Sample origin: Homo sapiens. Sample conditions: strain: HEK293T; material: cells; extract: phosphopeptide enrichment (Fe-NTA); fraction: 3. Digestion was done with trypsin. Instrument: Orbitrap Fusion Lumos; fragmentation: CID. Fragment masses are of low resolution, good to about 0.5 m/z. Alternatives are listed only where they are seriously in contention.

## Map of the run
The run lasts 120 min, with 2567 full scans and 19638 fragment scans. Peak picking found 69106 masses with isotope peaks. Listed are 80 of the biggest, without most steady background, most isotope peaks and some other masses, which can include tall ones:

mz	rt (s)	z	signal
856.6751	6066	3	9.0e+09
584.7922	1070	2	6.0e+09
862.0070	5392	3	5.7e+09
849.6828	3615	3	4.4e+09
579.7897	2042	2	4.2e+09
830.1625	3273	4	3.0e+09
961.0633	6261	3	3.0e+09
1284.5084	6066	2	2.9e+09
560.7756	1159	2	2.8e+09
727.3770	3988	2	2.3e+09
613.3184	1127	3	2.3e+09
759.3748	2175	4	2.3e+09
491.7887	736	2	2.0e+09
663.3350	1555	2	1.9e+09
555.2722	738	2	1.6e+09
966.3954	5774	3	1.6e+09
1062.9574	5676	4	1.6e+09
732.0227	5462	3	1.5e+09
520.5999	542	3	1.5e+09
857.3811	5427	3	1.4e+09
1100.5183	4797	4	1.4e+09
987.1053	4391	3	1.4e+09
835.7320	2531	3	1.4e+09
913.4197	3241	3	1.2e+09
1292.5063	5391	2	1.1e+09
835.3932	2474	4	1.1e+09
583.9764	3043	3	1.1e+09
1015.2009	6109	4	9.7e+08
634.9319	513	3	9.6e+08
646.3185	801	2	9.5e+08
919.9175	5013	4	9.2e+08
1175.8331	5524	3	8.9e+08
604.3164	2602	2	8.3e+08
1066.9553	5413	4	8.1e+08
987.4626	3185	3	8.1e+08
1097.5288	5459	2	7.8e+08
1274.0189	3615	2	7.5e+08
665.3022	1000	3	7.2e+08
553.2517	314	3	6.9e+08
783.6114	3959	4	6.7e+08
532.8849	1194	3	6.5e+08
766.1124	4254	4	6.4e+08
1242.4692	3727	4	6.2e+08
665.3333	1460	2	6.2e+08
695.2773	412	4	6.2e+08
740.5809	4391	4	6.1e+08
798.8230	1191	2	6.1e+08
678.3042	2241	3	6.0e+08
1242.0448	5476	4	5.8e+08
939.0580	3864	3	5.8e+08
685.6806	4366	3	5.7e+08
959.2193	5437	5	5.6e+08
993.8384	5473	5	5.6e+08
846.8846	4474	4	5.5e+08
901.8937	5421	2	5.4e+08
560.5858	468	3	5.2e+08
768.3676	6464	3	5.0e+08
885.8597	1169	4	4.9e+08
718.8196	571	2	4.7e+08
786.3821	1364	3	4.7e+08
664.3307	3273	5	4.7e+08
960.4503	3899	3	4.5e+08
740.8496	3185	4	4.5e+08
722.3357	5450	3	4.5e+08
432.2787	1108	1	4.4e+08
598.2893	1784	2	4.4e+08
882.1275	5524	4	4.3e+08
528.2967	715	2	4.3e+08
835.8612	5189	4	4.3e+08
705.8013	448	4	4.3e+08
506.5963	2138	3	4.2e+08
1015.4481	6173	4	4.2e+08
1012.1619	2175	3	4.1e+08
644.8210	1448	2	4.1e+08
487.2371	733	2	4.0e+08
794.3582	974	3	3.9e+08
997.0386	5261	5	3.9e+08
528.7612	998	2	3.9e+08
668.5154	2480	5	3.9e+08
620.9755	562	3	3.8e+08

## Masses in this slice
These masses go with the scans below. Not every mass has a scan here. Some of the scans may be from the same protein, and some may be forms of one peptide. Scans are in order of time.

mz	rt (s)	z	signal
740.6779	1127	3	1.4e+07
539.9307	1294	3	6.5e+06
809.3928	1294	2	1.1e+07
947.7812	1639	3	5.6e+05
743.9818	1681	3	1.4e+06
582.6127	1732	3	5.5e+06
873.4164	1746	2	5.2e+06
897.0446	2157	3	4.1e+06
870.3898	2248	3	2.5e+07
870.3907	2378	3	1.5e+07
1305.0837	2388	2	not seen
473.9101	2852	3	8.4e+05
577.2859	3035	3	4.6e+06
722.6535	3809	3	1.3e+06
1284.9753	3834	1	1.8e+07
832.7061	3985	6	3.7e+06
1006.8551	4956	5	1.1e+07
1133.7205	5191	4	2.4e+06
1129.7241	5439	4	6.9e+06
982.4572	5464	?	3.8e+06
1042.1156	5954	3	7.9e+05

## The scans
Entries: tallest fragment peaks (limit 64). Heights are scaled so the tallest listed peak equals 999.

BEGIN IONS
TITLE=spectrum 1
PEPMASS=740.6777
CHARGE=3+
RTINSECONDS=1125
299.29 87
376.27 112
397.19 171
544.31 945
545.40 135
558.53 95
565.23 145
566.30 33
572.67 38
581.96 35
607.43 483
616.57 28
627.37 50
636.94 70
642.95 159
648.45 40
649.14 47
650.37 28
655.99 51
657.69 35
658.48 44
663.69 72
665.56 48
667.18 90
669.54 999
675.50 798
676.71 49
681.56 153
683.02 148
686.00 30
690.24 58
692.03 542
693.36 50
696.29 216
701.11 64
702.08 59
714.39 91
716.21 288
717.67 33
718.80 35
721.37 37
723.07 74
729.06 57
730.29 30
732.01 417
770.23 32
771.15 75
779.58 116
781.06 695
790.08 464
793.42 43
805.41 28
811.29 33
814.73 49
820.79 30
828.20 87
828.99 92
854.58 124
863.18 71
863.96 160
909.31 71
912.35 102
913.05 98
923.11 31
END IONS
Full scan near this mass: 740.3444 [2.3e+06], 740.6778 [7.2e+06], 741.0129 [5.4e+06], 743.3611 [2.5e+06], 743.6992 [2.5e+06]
Proposed peptide: [TMT6plex]-S[Phospho]PAPGAPTRS[Phospho]PST[Phospho]PAK[TMT6plex]
ID confidence: strong, 85%
Alternative assignments: [TMT6plex]-S[Phospho]PAPGAPTRS[Phospho]PS[Phospho]TPAK[TMT6plex] (very weak, 10%)
Too few site-determining ions to place the modification firmly.
Matched peaks, assuming the first: {"y1": 376.27, "b1": 397.19, "y3": 544.31, "y3 iso1": 545.40, "b3": 565.23, "b3 iso1": 566.30, "b10-98^2+": 607.43, "y4-98": 627.37, "b11-98^2+": 655.99, "y9^2+ or y10-98^2+": 667.18, "b11-17^2+ or b11-18^2+": 696.29, "y5-98": 714.39, "y10^2+": 716.21, "b13-98^2+": 790.08, "y13^2+": 828.20, "y14^2+": 863.96, "y15^2+": 912.35}

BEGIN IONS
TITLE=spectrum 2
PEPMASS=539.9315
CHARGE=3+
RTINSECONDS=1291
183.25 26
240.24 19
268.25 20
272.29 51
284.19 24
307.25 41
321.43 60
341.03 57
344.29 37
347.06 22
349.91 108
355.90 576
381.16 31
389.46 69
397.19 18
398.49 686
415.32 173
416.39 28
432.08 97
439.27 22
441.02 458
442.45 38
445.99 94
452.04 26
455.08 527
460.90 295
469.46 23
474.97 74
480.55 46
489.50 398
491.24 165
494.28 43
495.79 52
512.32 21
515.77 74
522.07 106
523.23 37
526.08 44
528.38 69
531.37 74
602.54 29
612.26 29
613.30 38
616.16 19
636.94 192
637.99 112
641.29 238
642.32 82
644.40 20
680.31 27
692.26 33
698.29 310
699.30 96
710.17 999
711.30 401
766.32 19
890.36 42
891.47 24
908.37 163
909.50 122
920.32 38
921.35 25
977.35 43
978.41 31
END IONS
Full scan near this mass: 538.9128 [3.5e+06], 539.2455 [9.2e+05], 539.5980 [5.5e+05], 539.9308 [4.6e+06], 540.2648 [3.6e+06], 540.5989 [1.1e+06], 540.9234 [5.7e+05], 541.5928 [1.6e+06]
Proposed peptide: [TMT6plex]-GQPEGPLPSSS[Phospho]PR
ID confidence: strong, 85%
Alternative assignments: [TMT6plex]-GQPEGPLPS[Phospho]SSPR (very weak, 5%); [TMT6plex]-GQPEGPLPSS[Phospho]SPR (very weak, 5%)
Too few site-determining ions to place the modification firmly.
Matched peaks, assuming the first: {"y2": 272.29, "y3-98": 341.03, "b5^2+": 349.91, "y6^2+": 355.90, "b6^2+": 398.49, "b2": 415.32, "b2 iso1": 416.39, "y3": 439.27, "b7-18^2+": 445.99, "b7^2+": 455.08, "y8^2+": 460.90, "y9^2+": 489.50, "b3": 512.32, "y4": 526.08, "y6-98": 612.26, "b4": 641.29, "b4 iso1": 642.32, "b5-18": 680.31, "b5": 698.29, "b5 iso1": 699.30, "y6": 710.17, "y6 iso1": 711.30, "b7": 908.37, "y8": 920.32, "y8 iso1": 921.35, "y9": 977.35, "y9 iso1": 978.41}

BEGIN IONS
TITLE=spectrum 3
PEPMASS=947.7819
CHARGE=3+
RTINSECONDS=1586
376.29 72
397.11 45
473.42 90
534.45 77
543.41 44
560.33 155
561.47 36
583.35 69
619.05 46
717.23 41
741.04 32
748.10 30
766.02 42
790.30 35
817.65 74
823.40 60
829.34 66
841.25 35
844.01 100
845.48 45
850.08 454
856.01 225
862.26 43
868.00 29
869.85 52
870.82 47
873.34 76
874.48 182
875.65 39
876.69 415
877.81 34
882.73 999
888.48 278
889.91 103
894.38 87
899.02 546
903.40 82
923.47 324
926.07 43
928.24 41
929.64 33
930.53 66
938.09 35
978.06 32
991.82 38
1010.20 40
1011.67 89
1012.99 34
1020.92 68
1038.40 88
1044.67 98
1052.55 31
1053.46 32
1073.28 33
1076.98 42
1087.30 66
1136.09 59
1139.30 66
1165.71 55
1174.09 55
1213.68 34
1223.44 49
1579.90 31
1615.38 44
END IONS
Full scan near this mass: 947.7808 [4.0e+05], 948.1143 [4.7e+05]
Compared with scan 1, the neutral mass is about 621.31 Da heavier. The peaks in common include that scan's b1 and y1. Shifted by that mass, divided by the ion's charge: scan 1's y3 to 1165.71 (y6 here), y13^2+ to 1139.30 (y16^2+ here).
Proposed peptide: [TMT6plex]-S[Phospho]PAPGAPTRS[Phospho]PST[Phospho]PAK[TMT6plex]S[Phospho]PK[TMT6plex]
ID confidence: weak, 60%
Alternative assignments: [TMT6plex]-S[Phospho]PAPGAPTRS[Phospho]PS[Phospho]TPAK[TMT6plex]S[Phospho]PK[TMT6plex] (very weak, 10%); [TMT6plex]-S[Phospho]PAPGAPT[Phospho]RSPST[Phospho]PAK[TMT6plex]S[Phospho]PK[TMT6plex] (very weak, 5%); something unlisted (very weak, 25%)
Too few site-determining ions to place the modification firmly.
Matched peaks, assuming the first: {"y1": 376.29, "b1": 397.11, "y2": 473.42, "y6-98^2+": 534.45, "y6^2+": 583.35, "y9^2+": 766.02, "y14-98^2+": 1012.99, "b16-98^2+": 1052.55, "b17-98^2+": 1136.09, "y16^2+": 1139.30, "y6": 1165.71, "y18-98^2+": 1174.09, "b10-98": 1213.68}

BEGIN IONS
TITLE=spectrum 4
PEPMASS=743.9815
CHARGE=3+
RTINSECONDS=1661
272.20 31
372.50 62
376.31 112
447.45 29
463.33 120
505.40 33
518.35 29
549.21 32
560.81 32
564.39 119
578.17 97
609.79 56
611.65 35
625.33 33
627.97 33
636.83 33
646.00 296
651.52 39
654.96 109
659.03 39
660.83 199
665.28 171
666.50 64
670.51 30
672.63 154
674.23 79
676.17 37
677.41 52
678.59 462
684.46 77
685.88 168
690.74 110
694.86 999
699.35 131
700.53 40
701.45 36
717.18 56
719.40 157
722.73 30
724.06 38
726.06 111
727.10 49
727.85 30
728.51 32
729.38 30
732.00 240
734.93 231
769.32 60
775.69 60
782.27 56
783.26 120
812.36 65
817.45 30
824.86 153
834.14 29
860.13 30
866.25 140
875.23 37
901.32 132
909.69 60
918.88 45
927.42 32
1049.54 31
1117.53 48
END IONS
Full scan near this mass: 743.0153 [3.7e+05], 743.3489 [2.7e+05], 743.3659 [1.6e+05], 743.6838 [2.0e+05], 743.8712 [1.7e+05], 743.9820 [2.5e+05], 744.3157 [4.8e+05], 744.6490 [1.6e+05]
Proposed peptide: [TMT6plex]-THS[Phospho]DAS[Phospho]DDEAFTTSK[TMT6plex]
ID confidence: moderate, 65%
Alternative assignments: [TMT6plex]-T[Phospho]HS[Phospho]DASDDEAFTTSK[TMT6plex] (very weak, 20%); [TMT6plex]-T[Phospho]HSDAS[Phospho]DDEAFTTSK[TMT6plex] (very weak, 15%)
Too few site-determining ions to place the modification firmly.
Matched peaks, assuming the first: {"y1": 376.31, "y2": 463.33, "b8-98^2+": 560.81, "y3": 564.39, "b8^2+": 609.79, "b9-98^2+": 625.33, "b10-98^2+": 660.83, "y4 or b9-18^2+": 665.28, "b9^2+": 674.23, "y11-18^2+": 732.00, "b11^2+": 783.26, "b12-18^2+": 824.86, "y14-98^2+": 901.32}

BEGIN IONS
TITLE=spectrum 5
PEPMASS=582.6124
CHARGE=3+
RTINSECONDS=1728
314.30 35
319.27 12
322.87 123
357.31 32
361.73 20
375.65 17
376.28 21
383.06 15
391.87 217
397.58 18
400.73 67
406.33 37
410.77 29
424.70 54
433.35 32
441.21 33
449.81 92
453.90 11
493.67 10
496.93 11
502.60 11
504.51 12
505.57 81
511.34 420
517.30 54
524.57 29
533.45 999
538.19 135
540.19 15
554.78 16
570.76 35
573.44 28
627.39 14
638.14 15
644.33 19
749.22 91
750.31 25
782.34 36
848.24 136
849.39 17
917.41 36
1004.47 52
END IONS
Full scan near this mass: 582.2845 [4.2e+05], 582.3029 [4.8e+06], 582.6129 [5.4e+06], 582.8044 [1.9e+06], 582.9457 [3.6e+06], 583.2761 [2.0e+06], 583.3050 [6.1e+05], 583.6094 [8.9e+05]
Proposed peptide: [TMT6plex]-SGPS[Phospho]PLSS[Phospho]PNGK[TMT6plex]
ID confidence: moderate, 70%
Alternative assignments: [TMT6plex]-S[Phospho]GPSPLSS[Phospho]PNGK[TMT6plex] (very weak, 30%)
Too few site-determining ions to place the modification firmly.
Matched peaks, assuming the first: {"y4^2+": 322.87, "y5-98^2+": 357.31, "y1": 376.28, "y6-98^2+": 400.73, "y5^2+": 406.33, "b6^2+": 424.70, "y2": 433.35, "y6^2+": 449.81, "b6": 848.24, "b6 iso1": 849.39, "b7-18": 917.41, "b8-98": 1004.47}

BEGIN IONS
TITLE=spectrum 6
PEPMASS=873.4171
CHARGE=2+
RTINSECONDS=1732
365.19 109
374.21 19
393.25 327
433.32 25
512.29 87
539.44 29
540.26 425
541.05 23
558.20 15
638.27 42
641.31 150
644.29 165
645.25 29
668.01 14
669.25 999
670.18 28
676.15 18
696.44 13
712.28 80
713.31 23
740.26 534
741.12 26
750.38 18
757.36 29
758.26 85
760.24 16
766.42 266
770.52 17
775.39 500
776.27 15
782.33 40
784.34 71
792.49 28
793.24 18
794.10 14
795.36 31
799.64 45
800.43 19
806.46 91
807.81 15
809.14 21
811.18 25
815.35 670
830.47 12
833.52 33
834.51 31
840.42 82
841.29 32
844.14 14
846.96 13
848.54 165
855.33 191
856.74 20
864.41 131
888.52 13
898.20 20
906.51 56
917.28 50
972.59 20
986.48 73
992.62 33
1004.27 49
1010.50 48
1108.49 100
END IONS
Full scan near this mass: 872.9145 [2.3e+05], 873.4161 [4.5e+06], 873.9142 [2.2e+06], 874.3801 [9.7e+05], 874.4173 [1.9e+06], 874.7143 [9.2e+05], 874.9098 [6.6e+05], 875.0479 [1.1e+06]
Proposed peptide: [TMT6plex]-SGPS[Phospho]PLSS[Phospho]PNGK[TMT6plex]
ID confidence: strong, 95%
Matched peaks: {"y2": 433.32, "b4-98": 540.26, "y4": 644.29, "y4 iso1": 645.25, "b6-98": 750.38, "y6-98": 800.43, "y5": 811.18, "b6": 848.54, "precursor-18^2+": 864.41, "b7-18": 917.28, "b8-98": 1004.27, "y8-98": 1010.50, "y8": 1108.49}

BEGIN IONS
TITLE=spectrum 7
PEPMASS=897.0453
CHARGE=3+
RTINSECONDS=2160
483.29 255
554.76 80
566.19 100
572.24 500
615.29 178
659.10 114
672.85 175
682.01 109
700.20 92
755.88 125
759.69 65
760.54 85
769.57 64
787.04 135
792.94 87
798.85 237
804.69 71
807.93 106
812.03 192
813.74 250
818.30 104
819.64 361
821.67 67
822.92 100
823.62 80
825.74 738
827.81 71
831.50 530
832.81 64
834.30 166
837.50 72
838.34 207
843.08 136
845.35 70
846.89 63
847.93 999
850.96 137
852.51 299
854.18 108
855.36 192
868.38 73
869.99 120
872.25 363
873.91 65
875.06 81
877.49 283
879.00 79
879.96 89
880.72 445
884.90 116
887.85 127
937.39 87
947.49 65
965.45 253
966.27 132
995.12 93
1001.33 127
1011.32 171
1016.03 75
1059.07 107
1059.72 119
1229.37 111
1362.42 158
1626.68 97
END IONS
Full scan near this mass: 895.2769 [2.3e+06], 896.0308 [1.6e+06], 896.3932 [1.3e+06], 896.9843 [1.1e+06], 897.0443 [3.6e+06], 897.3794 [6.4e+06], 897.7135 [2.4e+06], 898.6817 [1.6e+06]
Proposed peptide: [TMT6plex]-EHYPVSS[Phospho]PSS[Phospho]PS[Phospho]PPAQPGGVSR
ID confidence: weak, 40%
Alternative assignments: [TMT6plex]-EHYPVS[Phospho]SPSS[Phospho]PS[Phospho]PPAQPGGVSR (very weak, 20%); [TMT6plex]-EHYPVSS[Phospho]PS[Phospho]SPS[Phospho]PPAQPGGVSR (very weak, 10%); [TMT6plex]-EHYPVS[Phospho]S[Phospho]PSSPS[Phospho]PPAQPGGVSR (very weak, 10%); something unlisted (very weak, 20%)
Too few site-determining ions to place the modification firmly.
Matched peaks, assuming the first: {"y10^2+": 483.29, "b8-98^2+": 554.76, "y6": 572.24, "y12^2+": 615.29, "b3": 659.10, "b10-98^2+": 682.01, "y7": 700.20, "b12-98^2+": 813.74, "y16-98^2+": 825.74, "b5-18": 837.50, "b5": 855.36, "y9": 868.38, "y10-18": 947.49, "y10": 965.45, "y10 iso1": 966.27, "b7-98": 1011.32, "y19^2+": 1016.03, "b17-98^2+": 1059.07, "b16^2+": 1059.72, "y12": 1229.37, "b10-98": 1362.42, "b12-98": 1626.68}

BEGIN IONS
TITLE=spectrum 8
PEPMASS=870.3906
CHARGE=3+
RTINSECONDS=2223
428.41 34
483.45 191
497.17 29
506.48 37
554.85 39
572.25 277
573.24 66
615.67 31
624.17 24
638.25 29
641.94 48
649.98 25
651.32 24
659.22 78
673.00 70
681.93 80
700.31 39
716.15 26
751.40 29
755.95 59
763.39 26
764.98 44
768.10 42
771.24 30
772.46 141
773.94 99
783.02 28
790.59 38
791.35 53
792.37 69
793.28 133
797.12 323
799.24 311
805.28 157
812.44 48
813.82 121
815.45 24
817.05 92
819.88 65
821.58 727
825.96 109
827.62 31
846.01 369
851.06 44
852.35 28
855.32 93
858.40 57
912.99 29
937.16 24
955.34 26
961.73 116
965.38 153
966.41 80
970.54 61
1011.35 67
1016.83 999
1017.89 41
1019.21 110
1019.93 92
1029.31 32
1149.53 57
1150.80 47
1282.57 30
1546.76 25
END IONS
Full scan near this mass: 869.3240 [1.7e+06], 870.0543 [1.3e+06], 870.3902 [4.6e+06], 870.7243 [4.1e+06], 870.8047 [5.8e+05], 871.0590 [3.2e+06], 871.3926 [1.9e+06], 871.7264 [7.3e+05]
Proposed peptide: [TMT6plex]-EHYPVSSPSS[Phospho]PS[Phospho]PPAQPGGVSR
ID confidence: weak, 45%
Alternative assignments: [TMT6plex]-EHYPVSS[Phospho]PSSPS[Phospho]PPAQPGGVSR (very weak, 10%); [TMT6plex]-EHYPVSSPS[Phospho]SPS[Phospho]PPAQPGGVSR (very weak, 5%); [TMT6plex]-EHYPVSS[Phospho]PSS[Phospho]PSPPAQPGGVSR (very weak, 5%); something unlisted (very weak, 35%)
Too few site-determining ions to place the modification firmly.
Matched peaks, assuming the first: {"y10^2+": 483.45, "y6": 572.25, "y6 iso1": 573.24, "b10-98^2+": 641.94, "y13-98^2+": 649.98, "b3": 659.22, "b10-18^2+": 681.93, "y7": 700.31, "y8": 771.24, "b12-98^2+": 773.94, "b12-18^2+": 813.82, "b5": 855.32, "b15^2+": 955.34, "y10": 965.38, "y10 iso1": 966.41, "b16-98^2+": 970.54, "b17-98^2+ or b16^2+": 1019.21, "b7": 1029.31, "b10-98": 1282.57}

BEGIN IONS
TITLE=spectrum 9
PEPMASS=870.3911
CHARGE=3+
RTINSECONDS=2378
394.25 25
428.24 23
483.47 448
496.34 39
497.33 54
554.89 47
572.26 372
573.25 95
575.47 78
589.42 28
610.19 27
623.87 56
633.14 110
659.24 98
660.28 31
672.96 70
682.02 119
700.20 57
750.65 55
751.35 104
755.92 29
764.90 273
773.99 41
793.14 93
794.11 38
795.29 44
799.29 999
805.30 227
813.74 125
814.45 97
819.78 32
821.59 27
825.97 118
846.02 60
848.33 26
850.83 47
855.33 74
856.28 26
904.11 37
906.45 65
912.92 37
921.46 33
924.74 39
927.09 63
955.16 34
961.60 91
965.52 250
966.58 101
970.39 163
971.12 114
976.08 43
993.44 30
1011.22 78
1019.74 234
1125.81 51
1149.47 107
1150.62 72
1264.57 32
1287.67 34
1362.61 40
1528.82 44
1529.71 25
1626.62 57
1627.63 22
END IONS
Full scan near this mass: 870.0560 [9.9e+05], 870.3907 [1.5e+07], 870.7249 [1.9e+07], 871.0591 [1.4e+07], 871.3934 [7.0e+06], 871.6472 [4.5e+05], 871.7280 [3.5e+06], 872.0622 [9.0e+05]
Proposed peptide: [TMT6plex]-EHYPVSS[Phospho]PSS[Phospho]PSPPAQPGGVSR
ID confidence: weak, 55%
Alternative assignments: [TMT6plex]-EHYPVS[Phospho]SPSS[Phospho]PSPPAQPGGVSR (very weak, 15%); [TMT6plex]-EHYPVSS[Phospho]PS[Phospho]SPSPPAQPGGVSR (very weak, 10%); [TMT6plex]-EHYPVS[Phospho]S[Phospho]PSSPSPPAQPGGVSR (very weak, 5%)
Too few site-determining ions to place the modification firmly.
Matched peaks, assuming the first: {"b5^2+": 428.24, "y10^2+": 483.47, "b2": 496.34, "b8-98^2+": 554.89, "y6": 572.26, "y6 iso1": 573.25, "y12^2+": 575.47, "b3": 659.24, "b3 iso1": 660.28, "b10-98^2+": 682.02, "y7": 700.20, "b12-98^2+": 773.99, "b12-18^2+": 813.74, "b5": 855.33, "b5 iso1": 856.28, "b15-98^2+": 906.45, "y10": 965.52, "y10 iso1": 966.58, "b16-98^2+": 970.39, "y19^2+": 976.08, "b16^2+": 1019.74, "y12": 1149.47, "y12 iso1": 1150.62, "b10-98": 1362.61, "b12-18": 1626.62, "b12-18 iso1": 1627.63}

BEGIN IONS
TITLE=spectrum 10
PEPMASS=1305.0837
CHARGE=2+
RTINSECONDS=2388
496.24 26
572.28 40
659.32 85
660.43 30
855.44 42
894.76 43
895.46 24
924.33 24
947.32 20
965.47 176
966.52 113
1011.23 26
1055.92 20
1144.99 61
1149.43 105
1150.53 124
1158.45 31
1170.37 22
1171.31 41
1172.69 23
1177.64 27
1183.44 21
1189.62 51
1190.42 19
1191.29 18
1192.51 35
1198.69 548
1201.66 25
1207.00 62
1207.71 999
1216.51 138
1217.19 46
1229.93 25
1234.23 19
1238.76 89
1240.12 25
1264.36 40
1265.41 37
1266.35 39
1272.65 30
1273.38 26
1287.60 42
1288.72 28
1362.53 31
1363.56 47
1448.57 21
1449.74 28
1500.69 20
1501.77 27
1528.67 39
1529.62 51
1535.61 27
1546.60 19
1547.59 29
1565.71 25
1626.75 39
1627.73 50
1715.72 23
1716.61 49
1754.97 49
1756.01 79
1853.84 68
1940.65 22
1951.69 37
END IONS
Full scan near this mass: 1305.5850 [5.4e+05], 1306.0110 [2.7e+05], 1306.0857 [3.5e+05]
Proposed peptide: [TMT6plex]-EHYPVSS[Phospho]PSS[Phospho]PSPPAQPGGVSR
ID confidence: weak, 40%
Alternative assignments: [TMT6plex]-EHYPVSS[Phospho]PSSPS[Phospho]PPAQPGGVSR (very weak, 25%); [TMT6plex]-EHYPVS[Phospho]SPSS[Phospho]PSPPAQPGGVSR (very weak, 10%); [TMT6plex]-EHYPVS[Phospho]SPSSPS[Phospho]PPAQPGGVSR (very weak, 5%); something unlisted (very weak, 20%)
Too few site-determining ions to place the modification firmly.
Matched peaks, assuming the first: {"b2": 496.24, "y6": 572.28, "b3": 659.32, "b3 iso1": 660.43, "b5": 855.44, "b6-18": 924.33, "y10": 965.47, "y10 iso1": 966.52, "y12": 1149.43, "b10-98": 1362.53, "y15": 1500.69, "a11": 1529.62, "b12-98": 1546.60, "b12-18": 1626.75, "y18": 1853.84}

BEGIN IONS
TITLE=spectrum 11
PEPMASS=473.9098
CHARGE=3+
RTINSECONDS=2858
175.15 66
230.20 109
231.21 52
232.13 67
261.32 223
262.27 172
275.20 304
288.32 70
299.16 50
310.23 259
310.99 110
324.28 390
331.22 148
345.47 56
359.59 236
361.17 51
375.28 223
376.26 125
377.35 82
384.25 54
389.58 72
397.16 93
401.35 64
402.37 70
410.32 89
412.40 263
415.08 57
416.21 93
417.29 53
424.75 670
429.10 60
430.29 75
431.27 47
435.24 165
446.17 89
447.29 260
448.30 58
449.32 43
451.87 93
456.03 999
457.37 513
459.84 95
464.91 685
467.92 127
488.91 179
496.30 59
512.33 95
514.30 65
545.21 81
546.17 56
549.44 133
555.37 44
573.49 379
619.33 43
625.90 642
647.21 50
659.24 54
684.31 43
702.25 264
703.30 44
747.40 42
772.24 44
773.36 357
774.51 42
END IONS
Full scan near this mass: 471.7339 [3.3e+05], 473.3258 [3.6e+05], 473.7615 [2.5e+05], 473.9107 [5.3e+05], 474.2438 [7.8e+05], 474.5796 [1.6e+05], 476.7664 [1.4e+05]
Proposed peptide: [TMT6plex]-S[Phospho]LHAEELVGR
ID confidence: very strong, 99%
Matched peaks: {"y1": 175.15, "y2": 232.13, "b3-98^2+": 275.20, "b3^2+": 324.28, "y3": 331.22, "b4^2+": 359.59, "b5-98^2+": 375.28, "b1": 397.16, "b2-98": 412.40, "y8^2+": 456.03, "precursor-18^3+": 467.92, "b6^2+": 488.91, "b7-98^2+": 496.30, "y9^2+": 512.33, "b7^2+": 545.21, "b3-98": 549.44, "y5": 573.49, "a3": 619.33, "b3": 647.21, "y6": 702.25, "y6 iso1": 703.30, "y7": 773.36, "y7 iso1": 774.51}

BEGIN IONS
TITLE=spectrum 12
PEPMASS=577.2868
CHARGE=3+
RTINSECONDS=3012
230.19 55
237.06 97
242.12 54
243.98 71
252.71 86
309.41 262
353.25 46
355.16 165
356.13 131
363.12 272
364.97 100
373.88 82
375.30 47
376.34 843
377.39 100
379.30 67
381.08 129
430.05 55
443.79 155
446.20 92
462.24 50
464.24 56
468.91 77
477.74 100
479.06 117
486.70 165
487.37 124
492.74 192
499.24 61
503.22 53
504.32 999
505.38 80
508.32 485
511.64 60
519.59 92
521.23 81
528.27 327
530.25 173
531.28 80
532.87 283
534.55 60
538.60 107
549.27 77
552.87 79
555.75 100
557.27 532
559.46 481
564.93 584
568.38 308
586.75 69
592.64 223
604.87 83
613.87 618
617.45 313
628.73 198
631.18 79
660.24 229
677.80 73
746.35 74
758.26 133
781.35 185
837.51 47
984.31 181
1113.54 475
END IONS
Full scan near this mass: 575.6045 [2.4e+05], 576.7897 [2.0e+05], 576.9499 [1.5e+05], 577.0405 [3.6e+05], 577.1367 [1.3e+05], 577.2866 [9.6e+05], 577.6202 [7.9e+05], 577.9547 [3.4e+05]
Proposed peptide: [TMT6plex]-SEMT[Phospho]PEELQK[TMT6plex]
ID confidence: moderate, 80%
Alternative assignments: [TMT6plex]-S[Phospho]EMTPEELQK[TMT6plex] (very weak, 20%)
Too few site-determining ions to place the modification firmly.
Matched peaks, assuming the first: {"y2^2+": 252.71, "y3^2+": 309.41, "y4^2+": 373.88, "y1": 376.34, "y1 iso1": 377.39, "b5-98^2+": 379.30, "b6-98^2+": 443.79, "b2": 446.20, "y6^2+": 486.70, "b6^2+": 492.74, "y2": 504.32, "y2 iso1": 505.38, "b7-98^2+": 508.32, "y7-98^2+": 528.27, "a3": 549.27, "b7^2+": 557.27, "b8-98^2+": 564.93, "b8-18^2+": 604.87, "b8^2+": 613.87, "y3": 617.45, "b9-98^2+": 628.73, "b4-98": 660.24, "b9^2+": 677.80, "y4": 746.35, "b4": 758.26, "b6": 984.31, "b7": 1113.54}

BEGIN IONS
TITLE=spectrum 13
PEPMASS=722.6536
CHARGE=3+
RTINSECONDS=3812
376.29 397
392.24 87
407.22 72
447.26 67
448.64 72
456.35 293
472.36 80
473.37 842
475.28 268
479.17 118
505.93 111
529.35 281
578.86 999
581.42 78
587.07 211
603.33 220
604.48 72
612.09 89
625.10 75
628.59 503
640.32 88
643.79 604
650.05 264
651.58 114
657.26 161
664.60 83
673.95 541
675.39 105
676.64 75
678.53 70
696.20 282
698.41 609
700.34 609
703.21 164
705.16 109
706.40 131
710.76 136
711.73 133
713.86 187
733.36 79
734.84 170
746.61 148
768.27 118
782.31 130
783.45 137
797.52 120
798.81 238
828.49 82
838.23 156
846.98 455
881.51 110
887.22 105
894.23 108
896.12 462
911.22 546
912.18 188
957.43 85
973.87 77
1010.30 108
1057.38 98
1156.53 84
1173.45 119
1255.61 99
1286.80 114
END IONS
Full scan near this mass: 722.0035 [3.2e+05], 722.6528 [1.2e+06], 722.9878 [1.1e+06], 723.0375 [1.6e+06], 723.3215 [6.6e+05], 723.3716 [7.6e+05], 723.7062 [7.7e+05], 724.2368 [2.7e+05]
Proposed peptide: [TMT6plex]-GYSDEIYVVPDDS[Phospho]QNR
ID confidence: strong, 90%
Matched peaks: {"y7-98^2+": 407.22, "y7^2+": 456.35, "y8^2+": 505.93, "b8^2+": 578.86, "b9^2+": 628.59, "b11^2+": 734.84, "y7-17 or b6": 894.23, "y7": 911.22, "y7 iso1": 912.18, "y8": 1010.30, "b7": 1057.38, "b8": 1156.53, "b9": 1255.61}

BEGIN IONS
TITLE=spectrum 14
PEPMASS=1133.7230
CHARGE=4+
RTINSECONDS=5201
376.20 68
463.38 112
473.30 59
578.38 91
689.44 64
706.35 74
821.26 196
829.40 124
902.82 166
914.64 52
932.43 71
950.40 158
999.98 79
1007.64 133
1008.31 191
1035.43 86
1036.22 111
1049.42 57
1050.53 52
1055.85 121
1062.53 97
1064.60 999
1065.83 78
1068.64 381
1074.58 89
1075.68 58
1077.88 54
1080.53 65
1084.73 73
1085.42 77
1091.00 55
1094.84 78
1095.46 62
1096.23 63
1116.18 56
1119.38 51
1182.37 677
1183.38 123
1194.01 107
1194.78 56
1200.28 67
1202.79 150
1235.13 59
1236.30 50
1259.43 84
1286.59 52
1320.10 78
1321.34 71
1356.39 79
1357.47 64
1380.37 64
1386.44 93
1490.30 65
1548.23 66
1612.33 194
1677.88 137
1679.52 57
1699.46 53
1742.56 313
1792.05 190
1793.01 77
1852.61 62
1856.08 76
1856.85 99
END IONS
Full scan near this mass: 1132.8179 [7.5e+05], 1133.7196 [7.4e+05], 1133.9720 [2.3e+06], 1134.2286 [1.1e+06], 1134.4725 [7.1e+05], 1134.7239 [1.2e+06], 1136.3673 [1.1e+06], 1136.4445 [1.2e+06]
Proposed peptide: [Acetyl]-AGEGDQQDAAHNM[Oxidation]GNHLPLLPAES[Phospho]EEEDEMEVEDQDSK[TMT6plex]
ID confidence: strong, 90%
Matched peaks: {"y1": 376.20, "y2": 463.38, "y3": 578.38, "y4-17": 689.44, "y4": 706.35, "y5": 821.26, "b17^2+": 902.82, "y6-18": 932.43, "y6": 950.40, "b19^2+": 1008.31, "y7": 1049.42, "b20-18^2+ or b20-17^2+": 1055.85, "b20^2+": 1064.60, "y18^2+": 1202.79, "y19^2+": 1259.43, "b37^3+": 1386.44, "b29^2+": 1612.33, "b30^2+": 1677.88, "b31^2+": 1742.56, "b32^2+": 1792.05}

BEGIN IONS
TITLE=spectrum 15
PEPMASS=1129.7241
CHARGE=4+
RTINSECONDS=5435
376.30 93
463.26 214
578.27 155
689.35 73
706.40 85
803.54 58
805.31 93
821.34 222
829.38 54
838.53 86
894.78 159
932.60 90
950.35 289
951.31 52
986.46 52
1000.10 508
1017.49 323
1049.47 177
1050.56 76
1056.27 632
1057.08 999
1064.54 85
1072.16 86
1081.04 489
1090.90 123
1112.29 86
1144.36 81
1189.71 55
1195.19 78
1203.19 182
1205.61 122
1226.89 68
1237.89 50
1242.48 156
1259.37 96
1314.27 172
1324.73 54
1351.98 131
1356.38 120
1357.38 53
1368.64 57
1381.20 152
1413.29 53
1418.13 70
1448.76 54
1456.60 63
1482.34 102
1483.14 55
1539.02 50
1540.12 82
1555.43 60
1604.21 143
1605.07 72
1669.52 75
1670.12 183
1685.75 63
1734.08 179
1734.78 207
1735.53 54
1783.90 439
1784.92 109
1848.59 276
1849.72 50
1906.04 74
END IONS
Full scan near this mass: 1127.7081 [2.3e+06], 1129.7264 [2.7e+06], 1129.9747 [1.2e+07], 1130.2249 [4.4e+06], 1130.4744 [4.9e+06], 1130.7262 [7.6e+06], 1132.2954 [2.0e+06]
Compared with scan 14, the neutral mass is about 16.00 Da lighter. Recurring here: that scan's y2, y3, y4, y5, y6, y7, y18^2+ and y19^2+. Shifted by that mass, divided by the ion's charge: that scan's b17^2+ to 894.78, b19^2+ to 1000.10, b20^2+ to 1056.27, b29^2+ to 1604.21, b30^2+ to 1670.12.
Proposed peptide: [Acetyl]-AGEGDQQDAAHNMGNHLPLLPAES[Phospho]EEEDEMEVEDQDSK[TMT6plex]
ID confidence: very strong, 99%
Matched peaks: {"y1": 376.30, "y2": 463.26, "y3": 578.27, "y4-17": 689.35, "y4": 706.40, "y5": 821.34, "b16^2+": 838.53, "b17^2+": 894.78, "y6": 950.35, "y6 iso1": 951.31, "b19^2+": 1000.10, "y7": 1049.47, "y7 iso1": 1050.56, "b20^2+": 1056.27, "b30-98^3+": 1081.04, "y18^2+": 1203.19, "y19^2+": 1259.37, "b36^3+": 1351.98, "b26-98^2+": 1368.64, "b37^3+ or y34-18^3+": 1381.20, "b27^2+": 1482.34, "b28^2+": 1540.12, "b29-98^2+": 1555.43, "b29^2+": 1604.21, "b30^2+": 1670.12, "b31^2+": 1734.08, "b32-98^2+": 1734.78, "b32^2+": 1783.90, "b33^2+": 1848.59, "b34^2+": 1906.04}

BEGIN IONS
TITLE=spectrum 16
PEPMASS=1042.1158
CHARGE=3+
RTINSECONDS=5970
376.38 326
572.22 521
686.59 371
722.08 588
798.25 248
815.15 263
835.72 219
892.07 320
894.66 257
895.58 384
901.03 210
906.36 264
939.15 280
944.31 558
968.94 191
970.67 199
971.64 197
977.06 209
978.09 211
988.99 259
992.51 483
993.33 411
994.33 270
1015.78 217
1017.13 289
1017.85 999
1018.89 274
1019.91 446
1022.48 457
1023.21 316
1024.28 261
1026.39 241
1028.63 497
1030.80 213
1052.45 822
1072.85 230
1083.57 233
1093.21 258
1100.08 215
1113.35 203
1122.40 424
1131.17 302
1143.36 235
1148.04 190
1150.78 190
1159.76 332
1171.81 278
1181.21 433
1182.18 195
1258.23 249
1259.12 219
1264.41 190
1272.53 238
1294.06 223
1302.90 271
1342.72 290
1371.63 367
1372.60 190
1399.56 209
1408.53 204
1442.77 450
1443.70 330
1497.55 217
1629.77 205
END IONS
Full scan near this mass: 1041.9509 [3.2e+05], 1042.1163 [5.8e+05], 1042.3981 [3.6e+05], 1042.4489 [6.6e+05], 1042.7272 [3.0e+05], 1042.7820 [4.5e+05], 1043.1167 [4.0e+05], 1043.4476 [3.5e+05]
Proposed peptide: [TMT6plex]-LGATPETDEDLAWDSDNDS[Phospho]SSSVLQY
ID confidence: very weak, 25%
Alternative assignments: [TMT6plex]-LGATPETDEDLAWDS[Phospho]DNDSSSSVLQY (very weak, 20%); [TMT6plex]-LGATPETDEDLAWDSDNDSS[Phospho]SSVLQY (very weak, 15%); [TMT6plex]-LGATPETDEDLAWDSDNDSSS[Phospho]SVLQY (very weak, 10%); something unlisted (very weak, 30%)
Too few site-determining ions to place the modification firmly.
Matched peaks, assuming the first: {"b4": 572.22, "b6": 798.25, "b13^2+": 815.15, "b17^2+": 1030.80, "b19-98^2+": 1122.40, "b9": 1143.36, "b19^2+": 1171.81, "b23-98^2+": 1302.90, "b23-18^2+": 1342.72, "b11": 1371.63, "b11 iso1": 1372.60, "b24^2+": 1408.53, "b12": 1442.77, "b12 iso1": 1443.70}

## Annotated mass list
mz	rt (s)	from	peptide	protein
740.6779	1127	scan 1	[TMT6plex]-S[Phospho]PAPGAPTRS[Phospho]PST[Phospho]PAK[TMT6plex] (site uncertain)	MYBBP1A
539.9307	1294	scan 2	[TMT6plex]-GQPEGPLPSSS[Phospho]PR (site uncertain)	TSC2
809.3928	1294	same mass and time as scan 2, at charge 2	[TMT6plex]-GQPEGPLPSSS[Phospho]PR (site uncertain)	TSC2
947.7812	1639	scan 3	[TMT6plex]-S[Phospho]PAPGAPTRS[Phospho]PST[Phospho]PAK[TMT6plex]S[Phospho]PK[TMT6plex] (uncertain)	MYBBP1A, if the peptide is right
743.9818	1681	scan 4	[TMT6plex]-THS[Phospho]DAS[Phospho]DDEAFTTSK[TMT6plex] (site uncertain)	ARHGAP5
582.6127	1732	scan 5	[TMT6plex]-SGPS[Phospho]PLSS[Phospho]PNGK[TMT6plex] (site uncertain)	ANKRD17
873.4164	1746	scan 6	[TMT6plex]-SGPS[Phospho]PLSS[Phospho]PNGK[TMT6plex]	ANKRD17
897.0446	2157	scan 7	[TMT6plex]-EHYPVSS[Phospho]PSS[Phospho]PS[Phospho]PPAQPGGVSR (only a guess)	ANKRD17, if the peptide is right
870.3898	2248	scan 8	[TMT6plex]-EHYPVSSPSS[Phospho]PS[Phospho]PPAQPGGVSR (only a guess)	ANKRD17, if the peptide is right
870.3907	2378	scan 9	[TMT6plex]-EHYPVSS[Phospho]PSS[Phospho]PSPPAQPGGVSR (site uncertain)	ANKRD17
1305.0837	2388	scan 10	[TMT6plex]-EHYPVSS[Phospho]PSS[Phospho]PSPPAQPGGVSR (only a guess)	ANKRD17, if the peptide is right
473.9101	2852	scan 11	[TMT6plex]-S[Phospho]LHAEELVGR	TSC2
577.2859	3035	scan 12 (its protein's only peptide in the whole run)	[TMT6plex]-SEMT[Phospho]PEELQK[TMT6plex] (site uncertain)	SNRPD2 (rests on one peptide)
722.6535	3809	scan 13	[TMT6plex]-GYSDEIYVVPDDS[Phospho]QNR	ARHGAP5
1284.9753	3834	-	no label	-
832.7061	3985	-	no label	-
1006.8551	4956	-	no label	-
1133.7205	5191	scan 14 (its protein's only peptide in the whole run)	[Acetyl]-AGEGDQQDAAHNM[Oxidation]GNHLPLLPAES[Phospho]EEEDEMEVEDQDSK[TMT6plex]	CRBN (rests on one peptide)
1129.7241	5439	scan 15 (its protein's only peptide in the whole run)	[Acetyl]-AGEGDQQDAAHNMGNHLPLLPAES[Phospho]EEEDEMEVEDQDSK[TMT6plex]	CRBN (rests on one peptide)
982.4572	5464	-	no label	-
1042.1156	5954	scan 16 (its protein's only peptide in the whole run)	[TMT6plex]-LGATPETDEDLAWDSDNDS[Phospho]SSSVLQY (only a guess)	C19orf47, if the peptide is right (rests on one peptide)

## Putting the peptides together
- Scans 2 and 11: 2 peptides of Tuberin (TSC2, P49815). These scans cover residues 1346-1355 and 1439-1451 of its 1807 residues.
- Scans 4 and 13: 2 peptides of Rho GTPase-activating protein 5 (ARHGAP5, Q13017). These scans cover residues 1103-1118 and 1171-1185 of its 1502 residues.
- Scans 5, 6 and 9: 2 peptides of Ankyrin repeat domain-containing protein 17 (ANKRD17, O75179). These scans cover residues 1693-1704 and 2036-2057 of its 2603 residues. Scans 7, 8 and 10 may belong here too.